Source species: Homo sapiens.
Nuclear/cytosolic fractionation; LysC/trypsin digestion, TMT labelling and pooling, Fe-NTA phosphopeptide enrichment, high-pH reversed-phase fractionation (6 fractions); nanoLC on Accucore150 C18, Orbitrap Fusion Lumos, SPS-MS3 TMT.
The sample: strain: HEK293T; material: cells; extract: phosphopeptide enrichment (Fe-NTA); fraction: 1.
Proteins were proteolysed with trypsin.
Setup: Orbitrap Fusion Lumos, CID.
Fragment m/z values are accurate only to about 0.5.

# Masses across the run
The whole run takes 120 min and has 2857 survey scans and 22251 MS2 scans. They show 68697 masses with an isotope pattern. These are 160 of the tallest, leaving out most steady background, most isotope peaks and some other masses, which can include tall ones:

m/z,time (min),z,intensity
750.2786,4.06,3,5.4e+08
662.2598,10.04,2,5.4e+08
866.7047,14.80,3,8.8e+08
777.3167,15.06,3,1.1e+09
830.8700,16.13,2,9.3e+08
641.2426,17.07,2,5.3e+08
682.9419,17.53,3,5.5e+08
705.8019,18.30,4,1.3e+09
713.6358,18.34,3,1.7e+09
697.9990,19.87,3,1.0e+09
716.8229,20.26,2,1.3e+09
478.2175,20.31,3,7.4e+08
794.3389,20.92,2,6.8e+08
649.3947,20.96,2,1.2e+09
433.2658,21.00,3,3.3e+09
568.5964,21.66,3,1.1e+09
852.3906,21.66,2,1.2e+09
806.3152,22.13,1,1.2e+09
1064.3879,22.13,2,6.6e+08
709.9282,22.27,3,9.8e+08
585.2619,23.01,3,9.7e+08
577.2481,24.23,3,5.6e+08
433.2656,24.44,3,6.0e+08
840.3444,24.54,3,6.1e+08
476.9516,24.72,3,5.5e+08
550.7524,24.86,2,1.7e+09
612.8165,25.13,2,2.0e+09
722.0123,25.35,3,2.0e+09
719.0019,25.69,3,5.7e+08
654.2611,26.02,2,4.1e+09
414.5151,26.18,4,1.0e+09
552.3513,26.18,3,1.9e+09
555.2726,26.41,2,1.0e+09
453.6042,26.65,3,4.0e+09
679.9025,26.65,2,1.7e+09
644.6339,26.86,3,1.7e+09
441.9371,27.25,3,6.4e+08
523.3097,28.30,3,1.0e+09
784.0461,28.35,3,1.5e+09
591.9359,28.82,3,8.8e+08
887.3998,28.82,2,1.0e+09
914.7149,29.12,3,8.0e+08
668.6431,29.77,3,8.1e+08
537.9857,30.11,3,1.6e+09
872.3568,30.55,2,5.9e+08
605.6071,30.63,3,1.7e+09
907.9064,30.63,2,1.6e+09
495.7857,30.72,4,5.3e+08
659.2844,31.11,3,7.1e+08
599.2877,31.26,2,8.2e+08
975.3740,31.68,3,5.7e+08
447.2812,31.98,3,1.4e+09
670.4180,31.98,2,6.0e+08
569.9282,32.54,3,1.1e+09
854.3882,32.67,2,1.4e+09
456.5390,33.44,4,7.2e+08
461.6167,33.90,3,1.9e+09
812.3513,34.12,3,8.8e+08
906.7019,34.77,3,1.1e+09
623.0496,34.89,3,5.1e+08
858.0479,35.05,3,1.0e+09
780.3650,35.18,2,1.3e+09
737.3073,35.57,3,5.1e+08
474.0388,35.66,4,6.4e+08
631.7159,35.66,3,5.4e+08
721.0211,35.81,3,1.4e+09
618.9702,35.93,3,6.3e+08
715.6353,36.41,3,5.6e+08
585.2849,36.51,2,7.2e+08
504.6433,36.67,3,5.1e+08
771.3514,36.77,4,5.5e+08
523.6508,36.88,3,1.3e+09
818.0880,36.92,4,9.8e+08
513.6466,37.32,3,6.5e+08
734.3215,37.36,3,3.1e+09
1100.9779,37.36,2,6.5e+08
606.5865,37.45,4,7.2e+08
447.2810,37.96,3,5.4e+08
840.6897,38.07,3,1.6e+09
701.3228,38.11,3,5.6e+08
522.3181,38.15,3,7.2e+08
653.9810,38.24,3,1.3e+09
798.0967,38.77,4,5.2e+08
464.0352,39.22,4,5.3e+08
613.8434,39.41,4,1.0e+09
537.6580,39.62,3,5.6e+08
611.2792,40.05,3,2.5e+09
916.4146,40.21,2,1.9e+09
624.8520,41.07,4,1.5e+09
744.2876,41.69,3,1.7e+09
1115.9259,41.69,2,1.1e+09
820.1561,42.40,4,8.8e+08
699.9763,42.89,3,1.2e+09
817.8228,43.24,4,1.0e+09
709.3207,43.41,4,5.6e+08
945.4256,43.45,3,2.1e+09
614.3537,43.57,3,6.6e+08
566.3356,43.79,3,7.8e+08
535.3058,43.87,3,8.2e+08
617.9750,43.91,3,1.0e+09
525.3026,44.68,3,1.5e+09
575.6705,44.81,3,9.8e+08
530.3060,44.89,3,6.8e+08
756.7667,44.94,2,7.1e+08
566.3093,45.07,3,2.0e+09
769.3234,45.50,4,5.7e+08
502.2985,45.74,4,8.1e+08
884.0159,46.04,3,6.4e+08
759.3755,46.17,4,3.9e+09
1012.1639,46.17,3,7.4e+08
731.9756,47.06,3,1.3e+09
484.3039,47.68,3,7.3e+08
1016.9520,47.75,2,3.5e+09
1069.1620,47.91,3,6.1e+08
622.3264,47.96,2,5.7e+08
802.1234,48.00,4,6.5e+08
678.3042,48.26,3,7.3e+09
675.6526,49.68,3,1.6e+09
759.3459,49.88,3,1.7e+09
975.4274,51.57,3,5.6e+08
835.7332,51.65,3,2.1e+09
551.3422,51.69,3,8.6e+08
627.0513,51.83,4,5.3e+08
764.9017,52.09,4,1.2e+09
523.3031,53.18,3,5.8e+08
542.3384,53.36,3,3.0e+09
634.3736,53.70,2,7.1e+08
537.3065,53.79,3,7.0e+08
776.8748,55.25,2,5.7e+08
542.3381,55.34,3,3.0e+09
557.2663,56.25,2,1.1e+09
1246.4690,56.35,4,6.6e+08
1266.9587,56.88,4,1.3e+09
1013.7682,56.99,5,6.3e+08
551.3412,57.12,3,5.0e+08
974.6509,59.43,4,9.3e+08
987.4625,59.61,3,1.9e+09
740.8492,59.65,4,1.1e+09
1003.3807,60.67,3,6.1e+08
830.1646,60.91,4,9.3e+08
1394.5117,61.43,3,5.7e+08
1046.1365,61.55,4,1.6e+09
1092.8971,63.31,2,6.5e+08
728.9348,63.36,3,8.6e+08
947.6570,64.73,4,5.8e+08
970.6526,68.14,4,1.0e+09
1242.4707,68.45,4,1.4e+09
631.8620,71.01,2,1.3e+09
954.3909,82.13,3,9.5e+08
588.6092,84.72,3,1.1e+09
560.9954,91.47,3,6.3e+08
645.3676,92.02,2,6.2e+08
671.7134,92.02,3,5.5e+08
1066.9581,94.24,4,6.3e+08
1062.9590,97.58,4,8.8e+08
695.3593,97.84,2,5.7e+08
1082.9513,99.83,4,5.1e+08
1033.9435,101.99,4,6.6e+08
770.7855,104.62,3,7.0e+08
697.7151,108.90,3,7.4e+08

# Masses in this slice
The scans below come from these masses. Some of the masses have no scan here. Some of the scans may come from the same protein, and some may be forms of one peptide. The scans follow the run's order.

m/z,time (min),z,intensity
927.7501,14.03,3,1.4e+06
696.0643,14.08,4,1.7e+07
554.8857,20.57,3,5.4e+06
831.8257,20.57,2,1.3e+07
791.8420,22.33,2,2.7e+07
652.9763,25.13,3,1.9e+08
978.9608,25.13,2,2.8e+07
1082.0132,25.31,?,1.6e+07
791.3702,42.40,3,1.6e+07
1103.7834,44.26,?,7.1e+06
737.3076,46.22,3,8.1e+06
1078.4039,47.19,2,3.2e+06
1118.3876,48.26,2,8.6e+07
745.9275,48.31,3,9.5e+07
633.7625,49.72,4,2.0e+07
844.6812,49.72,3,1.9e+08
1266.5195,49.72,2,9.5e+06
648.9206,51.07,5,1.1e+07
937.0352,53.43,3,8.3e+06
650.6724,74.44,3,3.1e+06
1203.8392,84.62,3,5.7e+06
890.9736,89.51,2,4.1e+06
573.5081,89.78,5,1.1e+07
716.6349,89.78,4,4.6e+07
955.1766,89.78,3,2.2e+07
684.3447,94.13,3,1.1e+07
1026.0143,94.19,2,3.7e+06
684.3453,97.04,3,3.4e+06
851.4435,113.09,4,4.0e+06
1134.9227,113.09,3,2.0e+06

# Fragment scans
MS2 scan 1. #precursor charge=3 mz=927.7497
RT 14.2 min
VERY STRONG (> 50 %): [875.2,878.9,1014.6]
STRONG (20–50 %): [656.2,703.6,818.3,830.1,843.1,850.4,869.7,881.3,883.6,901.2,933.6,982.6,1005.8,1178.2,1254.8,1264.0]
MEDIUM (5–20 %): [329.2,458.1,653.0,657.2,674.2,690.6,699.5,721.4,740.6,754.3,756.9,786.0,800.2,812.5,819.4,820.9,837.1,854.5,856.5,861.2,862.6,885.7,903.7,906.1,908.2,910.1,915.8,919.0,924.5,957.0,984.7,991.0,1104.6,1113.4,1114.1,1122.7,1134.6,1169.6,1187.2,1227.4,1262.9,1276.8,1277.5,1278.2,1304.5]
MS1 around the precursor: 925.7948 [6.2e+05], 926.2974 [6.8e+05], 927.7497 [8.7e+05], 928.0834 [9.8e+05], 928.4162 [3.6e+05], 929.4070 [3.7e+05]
Ion assignments:
* 754.3 = y6
* 869.7 = y7 +D
* 982.6 = y14^2
* 1104.6 = y16^2 +ED
* 703.6 = b5
* 653.0 = b8^2 +DK[+229.1629]E
* 721.4 = b9^2 +H
* 878.9 = b12^2 +EEG
* 1014.6 = b14^2 +RD
* 1227.4 = b17^2 +S[+79.9663]EE
* 1304.5 = b19^2 +GP
* 984.7 = y9-H3PO4
* 690.6 = y12-H3PO4^2
* 933.6 = y14-H3PO4^2
* 1134.6 = y18-H3PO4^2
* 1005.8 = b14-H2O^2
* 1178.2 = b17-H3PO4^2
* 1276.8 = a8
* 786.0 = b10^2 or b17-H3PO4^3
Putative peptide: [+229.1629]-GESAEDK[+229.1629]EHEEGRDS[+79.9663]EEGPR [0.99]
Source protein: Hepatoma-derived growth factor-related protein 2 (HDGFL2, Q7Z4V5)

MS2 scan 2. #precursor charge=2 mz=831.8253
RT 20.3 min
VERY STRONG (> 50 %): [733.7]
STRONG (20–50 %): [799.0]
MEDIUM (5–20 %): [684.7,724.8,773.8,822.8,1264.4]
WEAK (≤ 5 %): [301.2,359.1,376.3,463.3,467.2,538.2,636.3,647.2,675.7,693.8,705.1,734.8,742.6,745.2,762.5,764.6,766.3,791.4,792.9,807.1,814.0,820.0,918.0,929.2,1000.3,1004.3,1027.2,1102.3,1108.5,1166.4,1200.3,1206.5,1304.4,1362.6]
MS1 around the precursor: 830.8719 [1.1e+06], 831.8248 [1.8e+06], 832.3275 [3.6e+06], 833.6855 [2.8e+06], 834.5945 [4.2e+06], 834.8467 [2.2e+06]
Ion assignments:
* 463.3 = y2 +SK[+229.1629]
* 1362.6 = y9
* 301.2 = b1 +[+229.1629]-A
* 929.2 = y6-H3PO4
* 1000.3 = y7-H3PO4
* 1264.4 = y9-H3PO4
* 467.2 = b3-H3PO4
* 538.2 = b4-H3PO4
* 1102.3 = b8-H3PO4
* 822.8 = parent-H2O^2
Putative peptide: [+229.1629]-APS[+79.9663]AS[+79.9663]DS[+79.9663]DSK[+229.1629] [0.98]
Source protein: Hepatoma-derived growth factor-related protein 2 (HDGFL2, Q7Z4V5)

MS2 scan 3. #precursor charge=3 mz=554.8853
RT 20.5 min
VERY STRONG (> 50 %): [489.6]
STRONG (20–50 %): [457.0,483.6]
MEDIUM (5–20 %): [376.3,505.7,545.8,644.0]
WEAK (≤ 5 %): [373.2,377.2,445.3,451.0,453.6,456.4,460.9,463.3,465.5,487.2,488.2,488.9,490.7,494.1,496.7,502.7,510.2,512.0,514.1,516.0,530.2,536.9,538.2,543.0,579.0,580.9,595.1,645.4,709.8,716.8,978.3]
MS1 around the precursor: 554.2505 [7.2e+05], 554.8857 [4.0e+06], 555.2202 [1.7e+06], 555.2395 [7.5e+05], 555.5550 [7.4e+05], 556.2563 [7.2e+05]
Ion assignments:
* 376.3 = y1 +K[+229.1629]
* 463.3 = y2 +S
* 377.2 = y1 iso1
Putative peptide: [+229.1629]-APS[+79.9663]AS[+79.9663]DS[+79.9663]DSK[+229.1629] [0.60]; alternatively [+229.1629]-APS[+79.9663]AS[+79.9663]DSDS[+79.9663]K[+229.1629] [0.05]
The fragments leave the site open.
Source protein: Hepatoma-derived growth factor-related protein 2 (HDGFL2, Q7Z4V5), if the peptide is right

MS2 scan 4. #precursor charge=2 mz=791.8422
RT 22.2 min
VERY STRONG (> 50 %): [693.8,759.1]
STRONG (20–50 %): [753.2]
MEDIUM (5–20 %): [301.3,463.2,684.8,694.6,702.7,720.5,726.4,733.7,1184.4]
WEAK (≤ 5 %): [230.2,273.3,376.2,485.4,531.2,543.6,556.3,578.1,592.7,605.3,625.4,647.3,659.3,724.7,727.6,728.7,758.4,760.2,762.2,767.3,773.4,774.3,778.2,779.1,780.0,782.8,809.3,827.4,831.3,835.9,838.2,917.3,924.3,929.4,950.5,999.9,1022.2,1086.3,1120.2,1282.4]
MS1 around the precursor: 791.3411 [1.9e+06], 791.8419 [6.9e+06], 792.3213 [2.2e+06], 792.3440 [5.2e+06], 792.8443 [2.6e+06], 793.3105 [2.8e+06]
Compared with scan 2, the neutral mass is about 79.97 Da lighter. Recurring here: scan 2's b1 and y2. Shifted by that mass: that scan's y9 to 1282.4.
Ion assignments:
* 376.2 = y1 +K[+229.1629]
* 463.2 = y2 +S
* 578.1 = y3 +D
* 1282.4 = y9
* 301.3 = b1 +[+229.1629]-A
* 556.3 = b4 +PSA
* 838.2 = b6 +S[+79.9663]D
* 647.3 = y4-H3PO4
* 762.2 = y5-H3PO4
* 929.4 = y6-H3PO4
* 1184.4 = y9-H3PO4
* 1022.2 = b8-H3PO4
* 782.8 = parent-H2O^2
Putative peptide: [+229.1629]-APSAS[+79.9663]DS[+79.9663]DSK[+229.1629] [0.95]
Source protein: Hepatoma-derived growth factor-related protein 2 (HDGFL2, Q7Z4V5)

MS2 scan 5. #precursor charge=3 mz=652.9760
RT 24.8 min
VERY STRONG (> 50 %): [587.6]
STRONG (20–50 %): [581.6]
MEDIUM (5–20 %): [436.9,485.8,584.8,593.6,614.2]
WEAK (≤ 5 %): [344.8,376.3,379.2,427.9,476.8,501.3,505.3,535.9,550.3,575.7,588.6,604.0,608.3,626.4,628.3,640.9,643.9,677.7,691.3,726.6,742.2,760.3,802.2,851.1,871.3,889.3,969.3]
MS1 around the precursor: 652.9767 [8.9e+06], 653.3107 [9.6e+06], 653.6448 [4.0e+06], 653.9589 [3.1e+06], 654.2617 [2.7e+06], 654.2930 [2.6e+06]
Ion assignments:
* 505.3 = y2 +EK[+229.1629]
* 691.3 = y4 +GE
* 550.3 = b5^2
* 760.3 = y5-H3PO4
* 889.3 = y6-H3PO4
* 626.4 = y8-H2O^2
* 379.2 = b3-H3PO4^2
* 436.9 = b4-H3PO4^2
* 584.8 = b6-H3PO4^2
Putative peptide: [+229.1629]-TK[+229.1629]S[+79.9663]DES[+79.9663]GEEK[+229.1629] [0.70]; alternatively [+229.1629]-T[+79.9663]K[+229.1629]SDES[+79.9663]GEEK[+229.1629] [0.30]
The fragments leave the site open.
Source protein: La-related protein 1 (LARP1, Q6PKG0)

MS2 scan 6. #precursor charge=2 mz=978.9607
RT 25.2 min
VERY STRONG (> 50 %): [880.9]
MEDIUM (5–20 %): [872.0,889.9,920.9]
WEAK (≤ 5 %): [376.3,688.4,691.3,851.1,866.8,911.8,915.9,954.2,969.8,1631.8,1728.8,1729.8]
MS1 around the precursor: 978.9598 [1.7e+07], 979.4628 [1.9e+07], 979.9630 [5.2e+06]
Ion assignments:
* 376.3 = y1 +K[+229.1629]
* 691.3 = y4 +GEE
* 688.4 = b2 +[+229.1629]-TK[+229.1629]
* 969.8 = parent-H2O^2
Putative peptide: [+229.1629]-TK[+229.1629]S[+79.9663]DES[+79.9663]GEEK[+229.1629] [0.80]; alternatively [+229.1629]-T[+79.9663]K[+229.1629]SDES[+79.9663]GEEK[+229.1629] [0.10]
The fragments leave the site open.
Source protein: La-related protein 1 (LARP1, Q6PKG0)

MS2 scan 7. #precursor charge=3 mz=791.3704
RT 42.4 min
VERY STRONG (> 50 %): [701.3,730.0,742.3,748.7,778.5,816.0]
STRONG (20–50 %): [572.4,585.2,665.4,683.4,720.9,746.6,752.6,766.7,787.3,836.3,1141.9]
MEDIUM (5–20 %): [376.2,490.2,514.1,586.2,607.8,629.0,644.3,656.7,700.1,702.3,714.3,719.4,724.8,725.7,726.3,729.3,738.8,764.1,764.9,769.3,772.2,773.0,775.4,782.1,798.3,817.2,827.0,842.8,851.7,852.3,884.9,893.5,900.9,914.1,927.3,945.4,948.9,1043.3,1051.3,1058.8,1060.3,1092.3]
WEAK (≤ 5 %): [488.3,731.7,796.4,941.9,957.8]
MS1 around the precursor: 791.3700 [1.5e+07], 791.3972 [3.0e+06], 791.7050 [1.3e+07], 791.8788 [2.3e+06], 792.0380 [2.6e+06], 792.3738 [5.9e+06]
Ion assignments:
* 376.2 = y1 +K[+229.1629]
* 572.4 = y3 +PV
* 701.3 = y4 +E
* 1060.3 = y7 +EDD
* 665.4 = y9^2 +LR
* 816.0 = y12^2 +GDE
* 488.3 = b4
* 742.3 = b6 +S[+79.9663]S
* 914.1 = b8 +GD
* 836.3 = b14^2
* 900.9 = b15^2 +E
* 683.4 = y4-H2O
* 798.3 = y5-H2O
* 644.3 = b6-H3PO4
* 945.4 = b9-H3PO4
* 607.8 = b11-H3PO4^2
* 851.7 = b15-H3PO4^2
* 720.9 = y10-H2O^2 or b12^2
* 730.0 = y10^2 or b13-H3PO4^2
* 778.5 = b13^2 or y11-H2O^2
* 787.3 = y11^2 or b14-H3PO4^2
* 1043.3 = b9 or y17^2
* 702.3 = y4 iso1
Putative peptide: [+229.1629]-GSGGS[+79.9663]SGDELREDDEPVK[+229.1629] [0.60]; alternatively [+229.1629]-GSGGSS[+79.9663]GDELREDDEPVK[+229.1629] [0.25]; alternatively [+229.1629]-GS[+79.9663]GGSSGDELREDDEPVK[+229.1629] [0.10]
The fragments leave the site open.
Source protein: Hepatoma-derived growth factor-related protein 2 (HDGFL2, Q7Z4V5)

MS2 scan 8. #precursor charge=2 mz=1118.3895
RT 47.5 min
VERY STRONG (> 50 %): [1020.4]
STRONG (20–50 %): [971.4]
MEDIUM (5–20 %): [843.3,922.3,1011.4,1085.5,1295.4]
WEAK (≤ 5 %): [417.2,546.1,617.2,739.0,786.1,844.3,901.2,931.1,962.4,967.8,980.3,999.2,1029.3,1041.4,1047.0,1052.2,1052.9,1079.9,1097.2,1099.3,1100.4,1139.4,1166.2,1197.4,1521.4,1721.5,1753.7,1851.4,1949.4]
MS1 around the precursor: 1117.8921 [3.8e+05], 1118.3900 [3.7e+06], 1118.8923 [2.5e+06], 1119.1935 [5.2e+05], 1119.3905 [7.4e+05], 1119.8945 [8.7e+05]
Ion assignments:
* 417.2 = y3 +LER
* 546.1 = y4 +E
* 617.2 = y5 +A
* 843.3 = y7 +PE
* 1139.4 = y9 +S[+79.9663]E
* 1097.2 = b7
* 1041.4 = y9-H3PO4
* 1851.4 = y15-H3PO4
* 999.2 = b7-H3PO4
* 1166.2 = b8-H3PO4
* 1295.4 = b9-H3PO4
* 1521.4 = b11-H3PO4
* 1721.5 = b13-H3PO4
* 844.3 = y7 iso1
Putative peptide: [+229.1629]-GPPS[+79.9663]S[+79.9663]S[+79.9663]DS[+79.9663]EPEAELER [0.85]
Source protein: Hepatoma-derived growth factor-related protein 2 (HDGFL2, Q7Z4V5)

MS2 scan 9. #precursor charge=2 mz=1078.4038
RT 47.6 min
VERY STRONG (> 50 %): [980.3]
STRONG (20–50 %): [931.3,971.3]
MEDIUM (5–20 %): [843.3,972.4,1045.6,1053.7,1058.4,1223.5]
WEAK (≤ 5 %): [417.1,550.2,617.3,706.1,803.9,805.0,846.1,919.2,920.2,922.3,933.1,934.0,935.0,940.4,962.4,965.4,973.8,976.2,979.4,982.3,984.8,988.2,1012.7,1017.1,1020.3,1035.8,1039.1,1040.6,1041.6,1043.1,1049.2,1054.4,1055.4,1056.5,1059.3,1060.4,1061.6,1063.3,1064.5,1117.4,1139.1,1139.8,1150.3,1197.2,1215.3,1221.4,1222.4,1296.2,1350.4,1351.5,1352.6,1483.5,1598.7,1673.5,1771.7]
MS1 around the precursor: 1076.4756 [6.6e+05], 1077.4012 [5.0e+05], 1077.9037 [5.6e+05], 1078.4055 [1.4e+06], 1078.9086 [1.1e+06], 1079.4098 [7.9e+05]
Ion assignments:
* 417.1 = y3 +LER
* 617.3 = y5 +AE
* 843.3 = y7 +PE
* 1017.1 = b7
* 1041.6 = y9-H3PO4
* 1771.7 = y15-H3PO4
* 550.2 = b4-H3PO4
* 919.2 = b7-H3PO4
* 1215.3 = b9-H3PO4
Putative peptide: [+229.1629]-GPPS[+79.9663]S[+79.9663]SDS[+79.9663]EPEAELER [0.35]; alternatively [+229.1629]-GPPS[+79.9663]SS[+79.9663]DS[+79.9663]EPEAELER [0.35]; alternatively [+229.1629]-GPPSS[+79.9663]S[+79.9663]DS[+79.9663]EPEAELER [0.20]
The fragments leave the site open.
Source protein: Hepatoma-derived growth factor-related protein 2 (HDGFL2, Q7Z4V5)

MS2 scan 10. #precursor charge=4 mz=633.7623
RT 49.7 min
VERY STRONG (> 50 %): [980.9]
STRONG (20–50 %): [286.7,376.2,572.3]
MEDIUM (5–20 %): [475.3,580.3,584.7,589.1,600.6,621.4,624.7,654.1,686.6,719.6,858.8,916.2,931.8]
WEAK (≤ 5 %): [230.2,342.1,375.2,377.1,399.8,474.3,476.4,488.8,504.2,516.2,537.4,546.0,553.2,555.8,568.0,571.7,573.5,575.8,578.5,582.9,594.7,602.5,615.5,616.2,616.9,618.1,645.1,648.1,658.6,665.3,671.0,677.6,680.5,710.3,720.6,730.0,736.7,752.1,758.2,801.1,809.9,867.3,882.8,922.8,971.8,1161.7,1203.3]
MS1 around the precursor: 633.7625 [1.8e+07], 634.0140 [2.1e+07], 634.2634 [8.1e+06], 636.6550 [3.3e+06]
Ion assignments:
* 376.2 = y1 +K[+229.1629]
* 475.3 = y2 +V
* 572.3 = y3 +P
* 286.7 = y3^2
* 665.3 = y9^2
* 1203.3 = b9
* 658.6 = b10^2 +L
* 736.7 = b11^2 +R
* 801.1 = b12^2 +E
* 858.8 = b13^2 +D
* 916.2 = b14^2 +D
* 980.9 = b15^2 +E
* 553.2 = b9-H3PO4^2
* 809.9 = b13-H3PO4^2
* 867.3 = b14-H3PO4^2
* 931.8 = b15-H3PO4^2
* 971.8 = b15-H2O^2
* 377.1 = y1 iso1
* 476.4 = y2 iso1
* 573.5 = y3 iso1
Putative peptide: [+229.1629]-GS[+79.9663]GGS[+79.9663]S[+79.9663]GDELREDDEPVK[+229.1629] [0.70]
Source protein: Hepatoma-derived growth factor-related protein 2 (HDGFL2, Q7Z4V5), if the peptide is right

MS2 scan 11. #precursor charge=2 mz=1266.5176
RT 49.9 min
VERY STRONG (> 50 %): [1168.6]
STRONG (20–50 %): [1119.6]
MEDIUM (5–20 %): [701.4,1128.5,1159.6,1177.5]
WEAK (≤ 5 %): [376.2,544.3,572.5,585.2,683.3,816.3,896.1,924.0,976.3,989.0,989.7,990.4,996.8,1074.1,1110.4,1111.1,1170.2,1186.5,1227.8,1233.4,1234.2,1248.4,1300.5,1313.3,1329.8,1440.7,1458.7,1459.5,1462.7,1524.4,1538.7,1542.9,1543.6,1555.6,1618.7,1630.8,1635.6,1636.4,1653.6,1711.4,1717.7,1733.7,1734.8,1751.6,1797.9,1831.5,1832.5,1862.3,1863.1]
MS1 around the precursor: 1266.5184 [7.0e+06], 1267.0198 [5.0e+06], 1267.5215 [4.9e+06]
Ion assignments:
* 376.2 = y1 +K[+229.1629]
* 572.5 = y3 +PV
* 701.4 = y4 +E
* 816.3 = y5 +D
* 1458.7 = y10
* 1831.5 = b14
* 683.3 = y4-H2O
* 1440.7 = y10-H2O
* 976.3 = b8-H3PO4
* 1618.7 = b13-H3PO4
* 1733.7 = b14-H3PO4
* 1459.5 = y10 iso1
* 1734.8 = b14-H3PO4 iso1
* 1832.5 = b14 iso1
Putative peptide: [+229.1629]-GS[+79.9663]GGS[+79.9663]S[+79.9663]GDELREDDEPVK[+229.1629] [0.85]
Source protein: Hepatoma-derived growth factor-related protein 2 (HDGFL2, Q7Z4V5)

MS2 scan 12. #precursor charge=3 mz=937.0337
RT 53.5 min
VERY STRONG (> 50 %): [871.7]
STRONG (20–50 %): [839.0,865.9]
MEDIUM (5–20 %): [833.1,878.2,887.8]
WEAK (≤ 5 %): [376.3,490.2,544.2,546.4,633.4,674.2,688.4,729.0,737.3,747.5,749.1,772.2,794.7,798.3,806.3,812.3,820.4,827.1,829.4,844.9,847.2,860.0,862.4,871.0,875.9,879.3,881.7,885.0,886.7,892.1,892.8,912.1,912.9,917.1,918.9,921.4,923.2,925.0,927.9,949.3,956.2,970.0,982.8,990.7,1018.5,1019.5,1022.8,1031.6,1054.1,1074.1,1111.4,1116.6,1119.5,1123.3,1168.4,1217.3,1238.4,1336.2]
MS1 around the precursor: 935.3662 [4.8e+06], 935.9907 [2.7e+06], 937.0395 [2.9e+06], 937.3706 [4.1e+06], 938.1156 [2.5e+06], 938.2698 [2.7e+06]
Ion assignments:
* 376.3 = y1 +K[+229.1629]
* 747.5 = y5
* 737.3 = y9^2
* 490.2 = b2 +[+229.1629]-ME
* 772.2 = b4 +S[+79.9663]D
* 847.2 = b9^2
* 688.4 = y9-H3PO4^2
* 829.4 = y11-H3PO4^2
* 921.4 = b5-H2O
* 956.2 = b6-H3PO4
* 1238.4 = b8-H3PO4
* 798.3 = b9-H3PO4^2
* 982.8 = b12-H3PO4^2
* 1168.4 = b16-H3PO4^2
Putative peptide: [+229.1629]-MES[+79.9663]DS[+79.9663]DS[+79.9663]DK[+229.1629]S[+79.9663]SDNSGLK[+229.1629] [0.85]; alternatively [+229.1629]-MES[+79.9663]DS[+79.9663]DS[+79.9663]DK[+229.1629]SS[+79.9663]DNSGLK[+229.1629] [0.15]
The fragments leave the site open.
Source protein: Hepatoma-derived growth factor-related protein 2 (HDGFL2, Q7Z4V5)

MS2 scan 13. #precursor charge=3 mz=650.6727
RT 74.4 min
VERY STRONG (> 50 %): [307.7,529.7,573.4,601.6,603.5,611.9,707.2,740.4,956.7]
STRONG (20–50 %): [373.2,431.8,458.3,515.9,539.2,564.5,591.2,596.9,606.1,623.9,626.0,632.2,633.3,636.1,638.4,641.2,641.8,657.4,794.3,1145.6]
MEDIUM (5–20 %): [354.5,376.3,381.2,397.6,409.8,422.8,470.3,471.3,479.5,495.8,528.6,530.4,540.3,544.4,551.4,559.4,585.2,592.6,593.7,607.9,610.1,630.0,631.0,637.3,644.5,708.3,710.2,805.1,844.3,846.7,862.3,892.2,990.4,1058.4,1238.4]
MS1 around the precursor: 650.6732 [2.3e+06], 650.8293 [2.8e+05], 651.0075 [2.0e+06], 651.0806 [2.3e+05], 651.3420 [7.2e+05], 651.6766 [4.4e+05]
Ion assignments:
* 373.2 = y3 +PTR
* 307.7 = b3^2 +[+229.1629]-RID
* 381.2 = b4^2 +F
* 862.3 = b5 +T
* 431.8 = b5^2
* 1058.4 = b7 +PV
* 529.7 = b7^2
* 1145.6 = b8 +S
* 573.4 = b8^2
* 657.4 = b10^2 +PA
* 539.2 = y5-H3PO4
* 564.5 = b8-H2O^2
* 740.4 = b12-H3PO4^2
Putative peptide: [+229.1629]-RIDFTPVSPAPS[+79.9663]PTR [0.99]
Source protein: PABIR family member 2 (PABIR2, Q7Z309)

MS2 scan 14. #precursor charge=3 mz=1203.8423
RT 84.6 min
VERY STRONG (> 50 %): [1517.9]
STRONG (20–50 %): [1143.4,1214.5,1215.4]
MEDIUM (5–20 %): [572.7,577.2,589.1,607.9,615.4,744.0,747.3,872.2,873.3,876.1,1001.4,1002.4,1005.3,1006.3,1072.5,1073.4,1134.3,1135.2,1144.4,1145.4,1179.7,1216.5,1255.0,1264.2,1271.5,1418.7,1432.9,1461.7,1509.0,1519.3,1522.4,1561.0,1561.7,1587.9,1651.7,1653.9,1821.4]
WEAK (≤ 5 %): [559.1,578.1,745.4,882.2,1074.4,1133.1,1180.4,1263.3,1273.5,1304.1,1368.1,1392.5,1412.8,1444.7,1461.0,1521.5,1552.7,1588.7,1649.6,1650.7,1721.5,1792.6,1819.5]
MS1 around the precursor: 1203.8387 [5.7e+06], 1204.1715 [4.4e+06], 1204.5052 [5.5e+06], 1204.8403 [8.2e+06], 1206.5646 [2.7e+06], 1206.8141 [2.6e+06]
Ion assignments: none
Putative peptide: no reliable match

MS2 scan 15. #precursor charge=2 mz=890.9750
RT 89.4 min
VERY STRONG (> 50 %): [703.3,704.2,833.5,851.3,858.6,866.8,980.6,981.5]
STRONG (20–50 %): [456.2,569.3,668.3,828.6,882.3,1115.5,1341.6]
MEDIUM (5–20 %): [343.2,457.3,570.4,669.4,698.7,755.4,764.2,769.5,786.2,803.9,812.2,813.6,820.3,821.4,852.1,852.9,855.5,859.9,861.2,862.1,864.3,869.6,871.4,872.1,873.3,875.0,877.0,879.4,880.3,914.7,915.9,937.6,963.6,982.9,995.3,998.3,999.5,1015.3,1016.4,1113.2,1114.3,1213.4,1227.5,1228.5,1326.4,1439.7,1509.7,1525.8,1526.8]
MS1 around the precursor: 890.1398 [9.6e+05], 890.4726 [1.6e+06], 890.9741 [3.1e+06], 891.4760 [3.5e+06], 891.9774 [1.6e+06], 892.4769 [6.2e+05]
Ion assignments:
* 703.3 = y5
* 343.2 = b1 +[+229.1629]-I
* 456.2 = b2 +L
* 569.3 = b3 +I
* 668.3 = b4 +V
* 769.5 = b5 +T
* 803.9 = b11^2
* 786.2 = y6-H3PO4
* 995.3 = y7-NH3
* 1015.3 = y8-H3PO4
* 1227.5 = y10-H3PO4
* 879.4 = b6-H2O
* 980.6 = b7-H3PO4
* 755.4 = b11-H3PO4^2
* 869.6 = a6
* 669.4 = b4 iso1
Putative peptide: [+229.1629]-ILIVTQT[+79.9663]PHYMR [0.99]
Source protein: La-related protein 1 (LARP1, Q6PKG0)

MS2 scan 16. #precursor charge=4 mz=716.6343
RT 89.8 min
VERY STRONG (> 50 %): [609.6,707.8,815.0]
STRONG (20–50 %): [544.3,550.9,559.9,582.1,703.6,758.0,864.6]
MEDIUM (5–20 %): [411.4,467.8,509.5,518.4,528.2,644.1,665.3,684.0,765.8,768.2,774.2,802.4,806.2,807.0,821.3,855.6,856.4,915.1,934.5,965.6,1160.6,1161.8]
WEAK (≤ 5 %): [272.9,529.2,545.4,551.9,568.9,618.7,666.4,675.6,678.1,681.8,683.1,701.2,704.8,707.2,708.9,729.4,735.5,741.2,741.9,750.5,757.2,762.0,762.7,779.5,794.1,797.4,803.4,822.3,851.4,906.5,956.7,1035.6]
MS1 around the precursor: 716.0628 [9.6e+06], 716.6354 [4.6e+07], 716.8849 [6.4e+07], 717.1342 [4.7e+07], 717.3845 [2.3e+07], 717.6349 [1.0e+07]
Ion assignments:
* 544.3 = y3 +PAK[+229.1629]
* 582.1 = y9^2
* 665.3 = y10^2 +S[+79.9663]
* 729.4 = y11^2 +Q
* 758.0 = y12^2 +G
* 815.0 = y13^2 +N
* 864.6 = y14^2 +V
* 915.1 = y15^2 +T
* 965.6 = y16^2 +T
* 528.2 = b3 +[+229.1629]-NAL
* 934.5 = b7
* 467.8 = b7^2
* 1035.6 = b8 +T
* 768.2 = b13^2
* 765.8 = y13-H3PO4^2
* 802.4 = b14-H3PO4^2
* 806.2 = y13-H2O^2 or y13-NH3^2
* 821.3 = b6 or y6-H2O
* 1160.6 = b20^2 or b21-H3PO4^2
* 529.2 = b3 iso1
* 545.4 = y3 iso1
Putative peptide: [+229.1629]-NALPPVLTTVNGQS[+79.9663]PPEHSAPAK[+229.1629] [0.98]
Source protein: La-related protein 1 (LARP1, Q6PKG0)

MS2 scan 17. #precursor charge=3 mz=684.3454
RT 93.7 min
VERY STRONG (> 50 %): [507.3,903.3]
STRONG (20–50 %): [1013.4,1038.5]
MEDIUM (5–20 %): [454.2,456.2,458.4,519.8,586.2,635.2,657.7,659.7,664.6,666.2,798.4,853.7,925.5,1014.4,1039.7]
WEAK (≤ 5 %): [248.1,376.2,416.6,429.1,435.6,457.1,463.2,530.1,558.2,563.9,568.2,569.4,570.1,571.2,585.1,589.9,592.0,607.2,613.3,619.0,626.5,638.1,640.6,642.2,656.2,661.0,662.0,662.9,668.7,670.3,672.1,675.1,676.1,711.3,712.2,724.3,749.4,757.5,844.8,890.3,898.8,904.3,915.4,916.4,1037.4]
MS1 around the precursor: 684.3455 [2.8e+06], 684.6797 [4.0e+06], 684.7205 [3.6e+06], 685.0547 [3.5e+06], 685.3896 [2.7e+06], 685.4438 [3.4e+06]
Ion assignments:
* 456.2 = y4
* 916.4 = y8
* 1013.4 = y9 +P
* 507.3 = y9^2
* 563.9 = y10^2 +L
* 607.2 = b3 +[+229.1629]-MFV
* 925.5 = b7
* 1038.5 = b8 +L
* 519.8 = b8^2
* 798.4 = b13^2
* 458.4 = y9-H3PO4^2
* 666.2 = a4
* 457.1 = y4 iso1
* 1014.4 = y9 iso1
Putative peptide: [+229.1629]-MFVSSSGLPPS[+79.9663]PVPSPR [0.90]
Source protein: PABIR family member 2 (PABIR2, Q7Z309)

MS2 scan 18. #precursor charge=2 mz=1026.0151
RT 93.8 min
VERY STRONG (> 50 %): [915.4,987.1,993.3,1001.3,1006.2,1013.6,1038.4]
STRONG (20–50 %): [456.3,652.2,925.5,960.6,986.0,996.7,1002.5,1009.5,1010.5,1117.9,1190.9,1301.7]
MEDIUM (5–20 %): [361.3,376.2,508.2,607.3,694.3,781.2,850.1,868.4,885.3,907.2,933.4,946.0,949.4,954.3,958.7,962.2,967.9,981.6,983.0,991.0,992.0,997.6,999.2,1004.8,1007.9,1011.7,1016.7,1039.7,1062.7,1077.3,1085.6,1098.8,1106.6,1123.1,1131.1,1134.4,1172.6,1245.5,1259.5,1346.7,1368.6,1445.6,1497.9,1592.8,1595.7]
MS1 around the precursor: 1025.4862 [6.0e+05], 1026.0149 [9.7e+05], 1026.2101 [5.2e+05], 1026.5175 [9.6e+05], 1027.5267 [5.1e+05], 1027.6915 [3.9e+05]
Same neutral mass as scan 17, at another charge and at about the same time. The peaks in common include that scan's b3, b7, b8, y4 and y9.
Ion assignments:
* 456.3 = y4
* 652.2 = y6 +PV
* 1013.6 = y9 +PPS[+79.9663]
* 361.3 = b1 +[+229.1629]-M
* 508.2 = b2 +F
* 607.3 = b3 +V
* 694.3 = b4 +S
* 781.2 = b5 +S
* 868.4 = b6 +S
* 925.5 = b7 +G
* 1038.4 = b8 +L
* 1595.7 = b13
* 915.4 = y9-H3PO4
* 1085.6 = y11-H3PO4
* 1172.6 = y12-H3PO4
* 1259.5 = y13-H3PO4
* 1346.7 = y14-H3PO4
* 1445.6 = y15-H3PO4
* 1592.8 = y16-H3PO4
* 907.2 = b7-H2O
* 1301.7 = b11-H3PO4
* 1497.9 = b13-H3PO4
* 1010.5 = a8
Putative peptide: [+229.1629]-MFVSSSGLPPS[+79.9663]PVPSPR [0.99]
Source protein: PABIR family member 2 (PABIR2, Q7Z309)

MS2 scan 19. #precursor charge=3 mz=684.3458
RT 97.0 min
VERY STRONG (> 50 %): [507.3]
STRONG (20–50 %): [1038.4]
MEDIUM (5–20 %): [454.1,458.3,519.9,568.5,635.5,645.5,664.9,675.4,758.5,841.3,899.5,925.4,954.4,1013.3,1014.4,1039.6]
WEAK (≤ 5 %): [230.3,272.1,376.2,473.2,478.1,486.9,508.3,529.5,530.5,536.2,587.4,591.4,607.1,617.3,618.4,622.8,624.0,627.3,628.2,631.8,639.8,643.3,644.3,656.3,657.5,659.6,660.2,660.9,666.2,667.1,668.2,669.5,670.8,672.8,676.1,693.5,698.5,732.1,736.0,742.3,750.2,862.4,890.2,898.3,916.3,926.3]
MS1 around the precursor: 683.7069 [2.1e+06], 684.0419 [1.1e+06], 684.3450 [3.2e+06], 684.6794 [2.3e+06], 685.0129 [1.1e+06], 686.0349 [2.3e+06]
The same neutral mass as scan 18, at another charge, but 3 min later. A modification may sit on another residue here, which would move the fragments between the two sites. The peaks in common include that scan's b7, b8 and y9.
Ion assignments:
* 272.1 = y2 +PR
* 536.2 = y4 +PS[+79.9663]
* 916.3 = y8
* 1013.3 = y9 +P
* 507.3 = y9^2
* 925.4 = b7
* 1038.4 = b8 +L
* 519.9 = b8^2
* 568.5 = b9^2 +P
* 660.2 = b11^2 +PS
* 458.3 = y9-H3PO4^2
* 841.3 = b15-H3PO4^2
* 926.3 = b7 iso1
* 1014.4 = y9 iso1
Putative peptide: [+229.1629]-MFVSSSGLPPSPVPS[+79.9663]PR [0.99]
Source protein: PABIR family member 2 (PABIR2, Q7Z309)

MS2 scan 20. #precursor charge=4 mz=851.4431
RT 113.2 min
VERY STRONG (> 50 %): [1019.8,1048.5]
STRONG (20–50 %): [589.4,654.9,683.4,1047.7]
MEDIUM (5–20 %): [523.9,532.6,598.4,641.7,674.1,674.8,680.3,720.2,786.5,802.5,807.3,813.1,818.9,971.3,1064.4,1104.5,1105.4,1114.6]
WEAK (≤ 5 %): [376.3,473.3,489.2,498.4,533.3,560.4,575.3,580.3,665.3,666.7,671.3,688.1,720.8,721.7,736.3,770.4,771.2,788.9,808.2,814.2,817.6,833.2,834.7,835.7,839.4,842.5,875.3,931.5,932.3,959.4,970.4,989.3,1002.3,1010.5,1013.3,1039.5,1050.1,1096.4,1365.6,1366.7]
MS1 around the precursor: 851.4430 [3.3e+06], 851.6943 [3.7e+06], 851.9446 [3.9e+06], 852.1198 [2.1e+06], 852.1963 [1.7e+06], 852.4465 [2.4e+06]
Ion assignments:
* 575.3 = y5
* 817.6 = y7 +EL
* 1019.8 = y19^2
* 1048.5 = y20^2 +G
* 1104.5 = y21^2 +L
* 736.3 = b5
* 807.3 = b6 +A
* 598.4 = b10^2
* 654.9 = b11^2 +L
* 671.3 = y6-NH3
* 473.3 = b2-H2O
* 560.4 = b3-H2O
* 683.4 = y13-H3PO4^2 or b12^2
* 808.2 = b6 iso1
Putative peptide: [+229.1629]-NFSGTASTSLLGPPPGLLT[+79.9663]PPVATELSQNAR [0.90]
Source protein: Cell cycle and apoptosis regulator protein 2 (CCAR2, Q8N163)

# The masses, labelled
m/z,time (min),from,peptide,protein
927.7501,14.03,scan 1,[+229.1629]-GESAEDK[+229.1629]EHEEGRDS[+79.9663]EEGPR,HDGFL2
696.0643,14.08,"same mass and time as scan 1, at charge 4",[+229.1629]-GESAEDK[+229.1629]EHEEGRDS[+79.9663]EEGPR,HDGFL2
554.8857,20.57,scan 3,[+229.1629]-APS[+79.9663]AS[+79.9663]DS[+79.9663]DSK[+229.1629] (uncertain),"HDGFL2, if the peptide is right"
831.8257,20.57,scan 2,[+229.1629]-APS[+79.9663]AS[+79.9663]DS[+79.9663]DSK[+229.1629],HDGFL2
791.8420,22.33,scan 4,[+229.1629]-APSAS[+79.9663]DS[+79.9663]DSK[+229.1629],HDGFL2
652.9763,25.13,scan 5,[+229.1629]-TK[+229.1629]S[+79.9663]DES[+79.9663]GEEK[+229.1629] (site uncertain),LARP1
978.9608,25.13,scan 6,[+229.1629]-TK[+229.1629]S[+79.9663]DES[+79.9663]GEEK[+229.1629] (site uncertain),LARP1
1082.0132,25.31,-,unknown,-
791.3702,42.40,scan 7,[+229.1629]-GSGGS[+79.9663]SGDELREDDEPVK[+229.1629] (site uncertain),HDGFL2
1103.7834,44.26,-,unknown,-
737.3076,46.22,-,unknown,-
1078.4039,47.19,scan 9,[+229.1629]-GPPS[+79.9663]S[+79.9663]SDS[+79.9663]EPEAELER (site uncertain),HDGFL2
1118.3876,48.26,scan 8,[+229.1629]-GPPS[+79.9663]S[+79.9663]S[+79.9663]DS[+79.9663]EPEAELER,HDGFL2
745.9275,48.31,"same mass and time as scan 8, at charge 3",[+229.1629]-GPPS[+79.9663]S[+79.9663]S[+79.9663]DS[+79.9663]EPEAELER,HDGFL2
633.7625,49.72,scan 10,[+229.1629]-GS[+79.9663]GGS[+79.9663]S[+79.9663]GDELREDDEPVK[+229.1629] (uncertain),"HDGFL2, if the peptide is right"
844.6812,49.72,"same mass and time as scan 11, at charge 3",[+229.1629]-GS[+79.9663]GGS[+79.9663]S[+79.9663]GDELREDDEPVK[+229.1629],HDGFL2
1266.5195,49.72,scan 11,[+229.1629]-GS[+79.9663]GGS[+79.9663]S[+79.9663]GDELREDDEPVK[+229.1629],HDGFL2
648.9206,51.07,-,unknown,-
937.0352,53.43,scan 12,[+229.1629]-MES[+79.9663]DS[+79.9663]DS[+79.9663]DK[+229.1629]S[+79.9663]SDNSGLK[+229.1629] (site uncertain),HDGFL2
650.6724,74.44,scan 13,[+229.1629]-RIDFTPVSPAPS[+79.9663]PTR,PABIR2
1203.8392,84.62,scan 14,unknown,-
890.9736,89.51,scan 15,[+229.1629]-ILIVTQT[+79.9663]PHYMR,LARP1
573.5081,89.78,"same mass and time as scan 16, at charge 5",[+229.1629]-NALPPVLTTVNGQS[+79.9663]PPEHSAPAK[+229.1629],LARP1
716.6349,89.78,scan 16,[+229.1629]-NALPPVLTTVNGQS[+79.9663]PPEHSAPAK[+229.1629],LARP1
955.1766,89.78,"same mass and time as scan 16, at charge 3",[+229.1629]-NALPPVLTTVNGQS[+79.9663]PPEHSAPAK[+229.1629],LARP1
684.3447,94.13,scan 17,[+229.1629]-MFVSSSGLPPS[+79.9663]PVPSPR,PABIR2
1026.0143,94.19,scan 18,[+229.1629]-MFVSSSGLPPS[+79.9663]PVPSPR,PABIR2
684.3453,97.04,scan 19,[+229.1629]-MFVSSSGLPPSPVPS[+79.9663]PR,PABIR2
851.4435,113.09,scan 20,[+229.1629]-NFSGTASTSLLGPPPGLLT[+79.9663]PPVATELSQNAR,CCAR2
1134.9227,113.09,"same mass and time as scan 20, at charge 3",[+229.1629]-NFSGTASTSLLGPPPGLLT[+79.9663]PPVATELSQNAR,CCAR2

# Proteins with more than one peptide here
- Scans 1, 2, 4, 7, 8, 9, 11 and 12: 5 peptides of Hepatoma-derived growth factor-related protein 2 (HDGFL2, Q7Z4V5). These scans cover residues 140-156, 228-237, 365-382, 392-407 and 611-630 of its 671 residues. Scans 3 and 10 may belong here too.
- Scans 5, 6, 15 and 16: 3 peptides of La-related protein 1 (LARP1, Q6PKG0). These scans cover residues 130-152, 223-232 and 643-654 of its 1096 residues.
- Scans 13, 17, 18 and 19: 2 peptides of PABIR family member 2 (PABIR2, Q7Z309). These scans cover residues 108-122 and 127-143 of its 247 residues.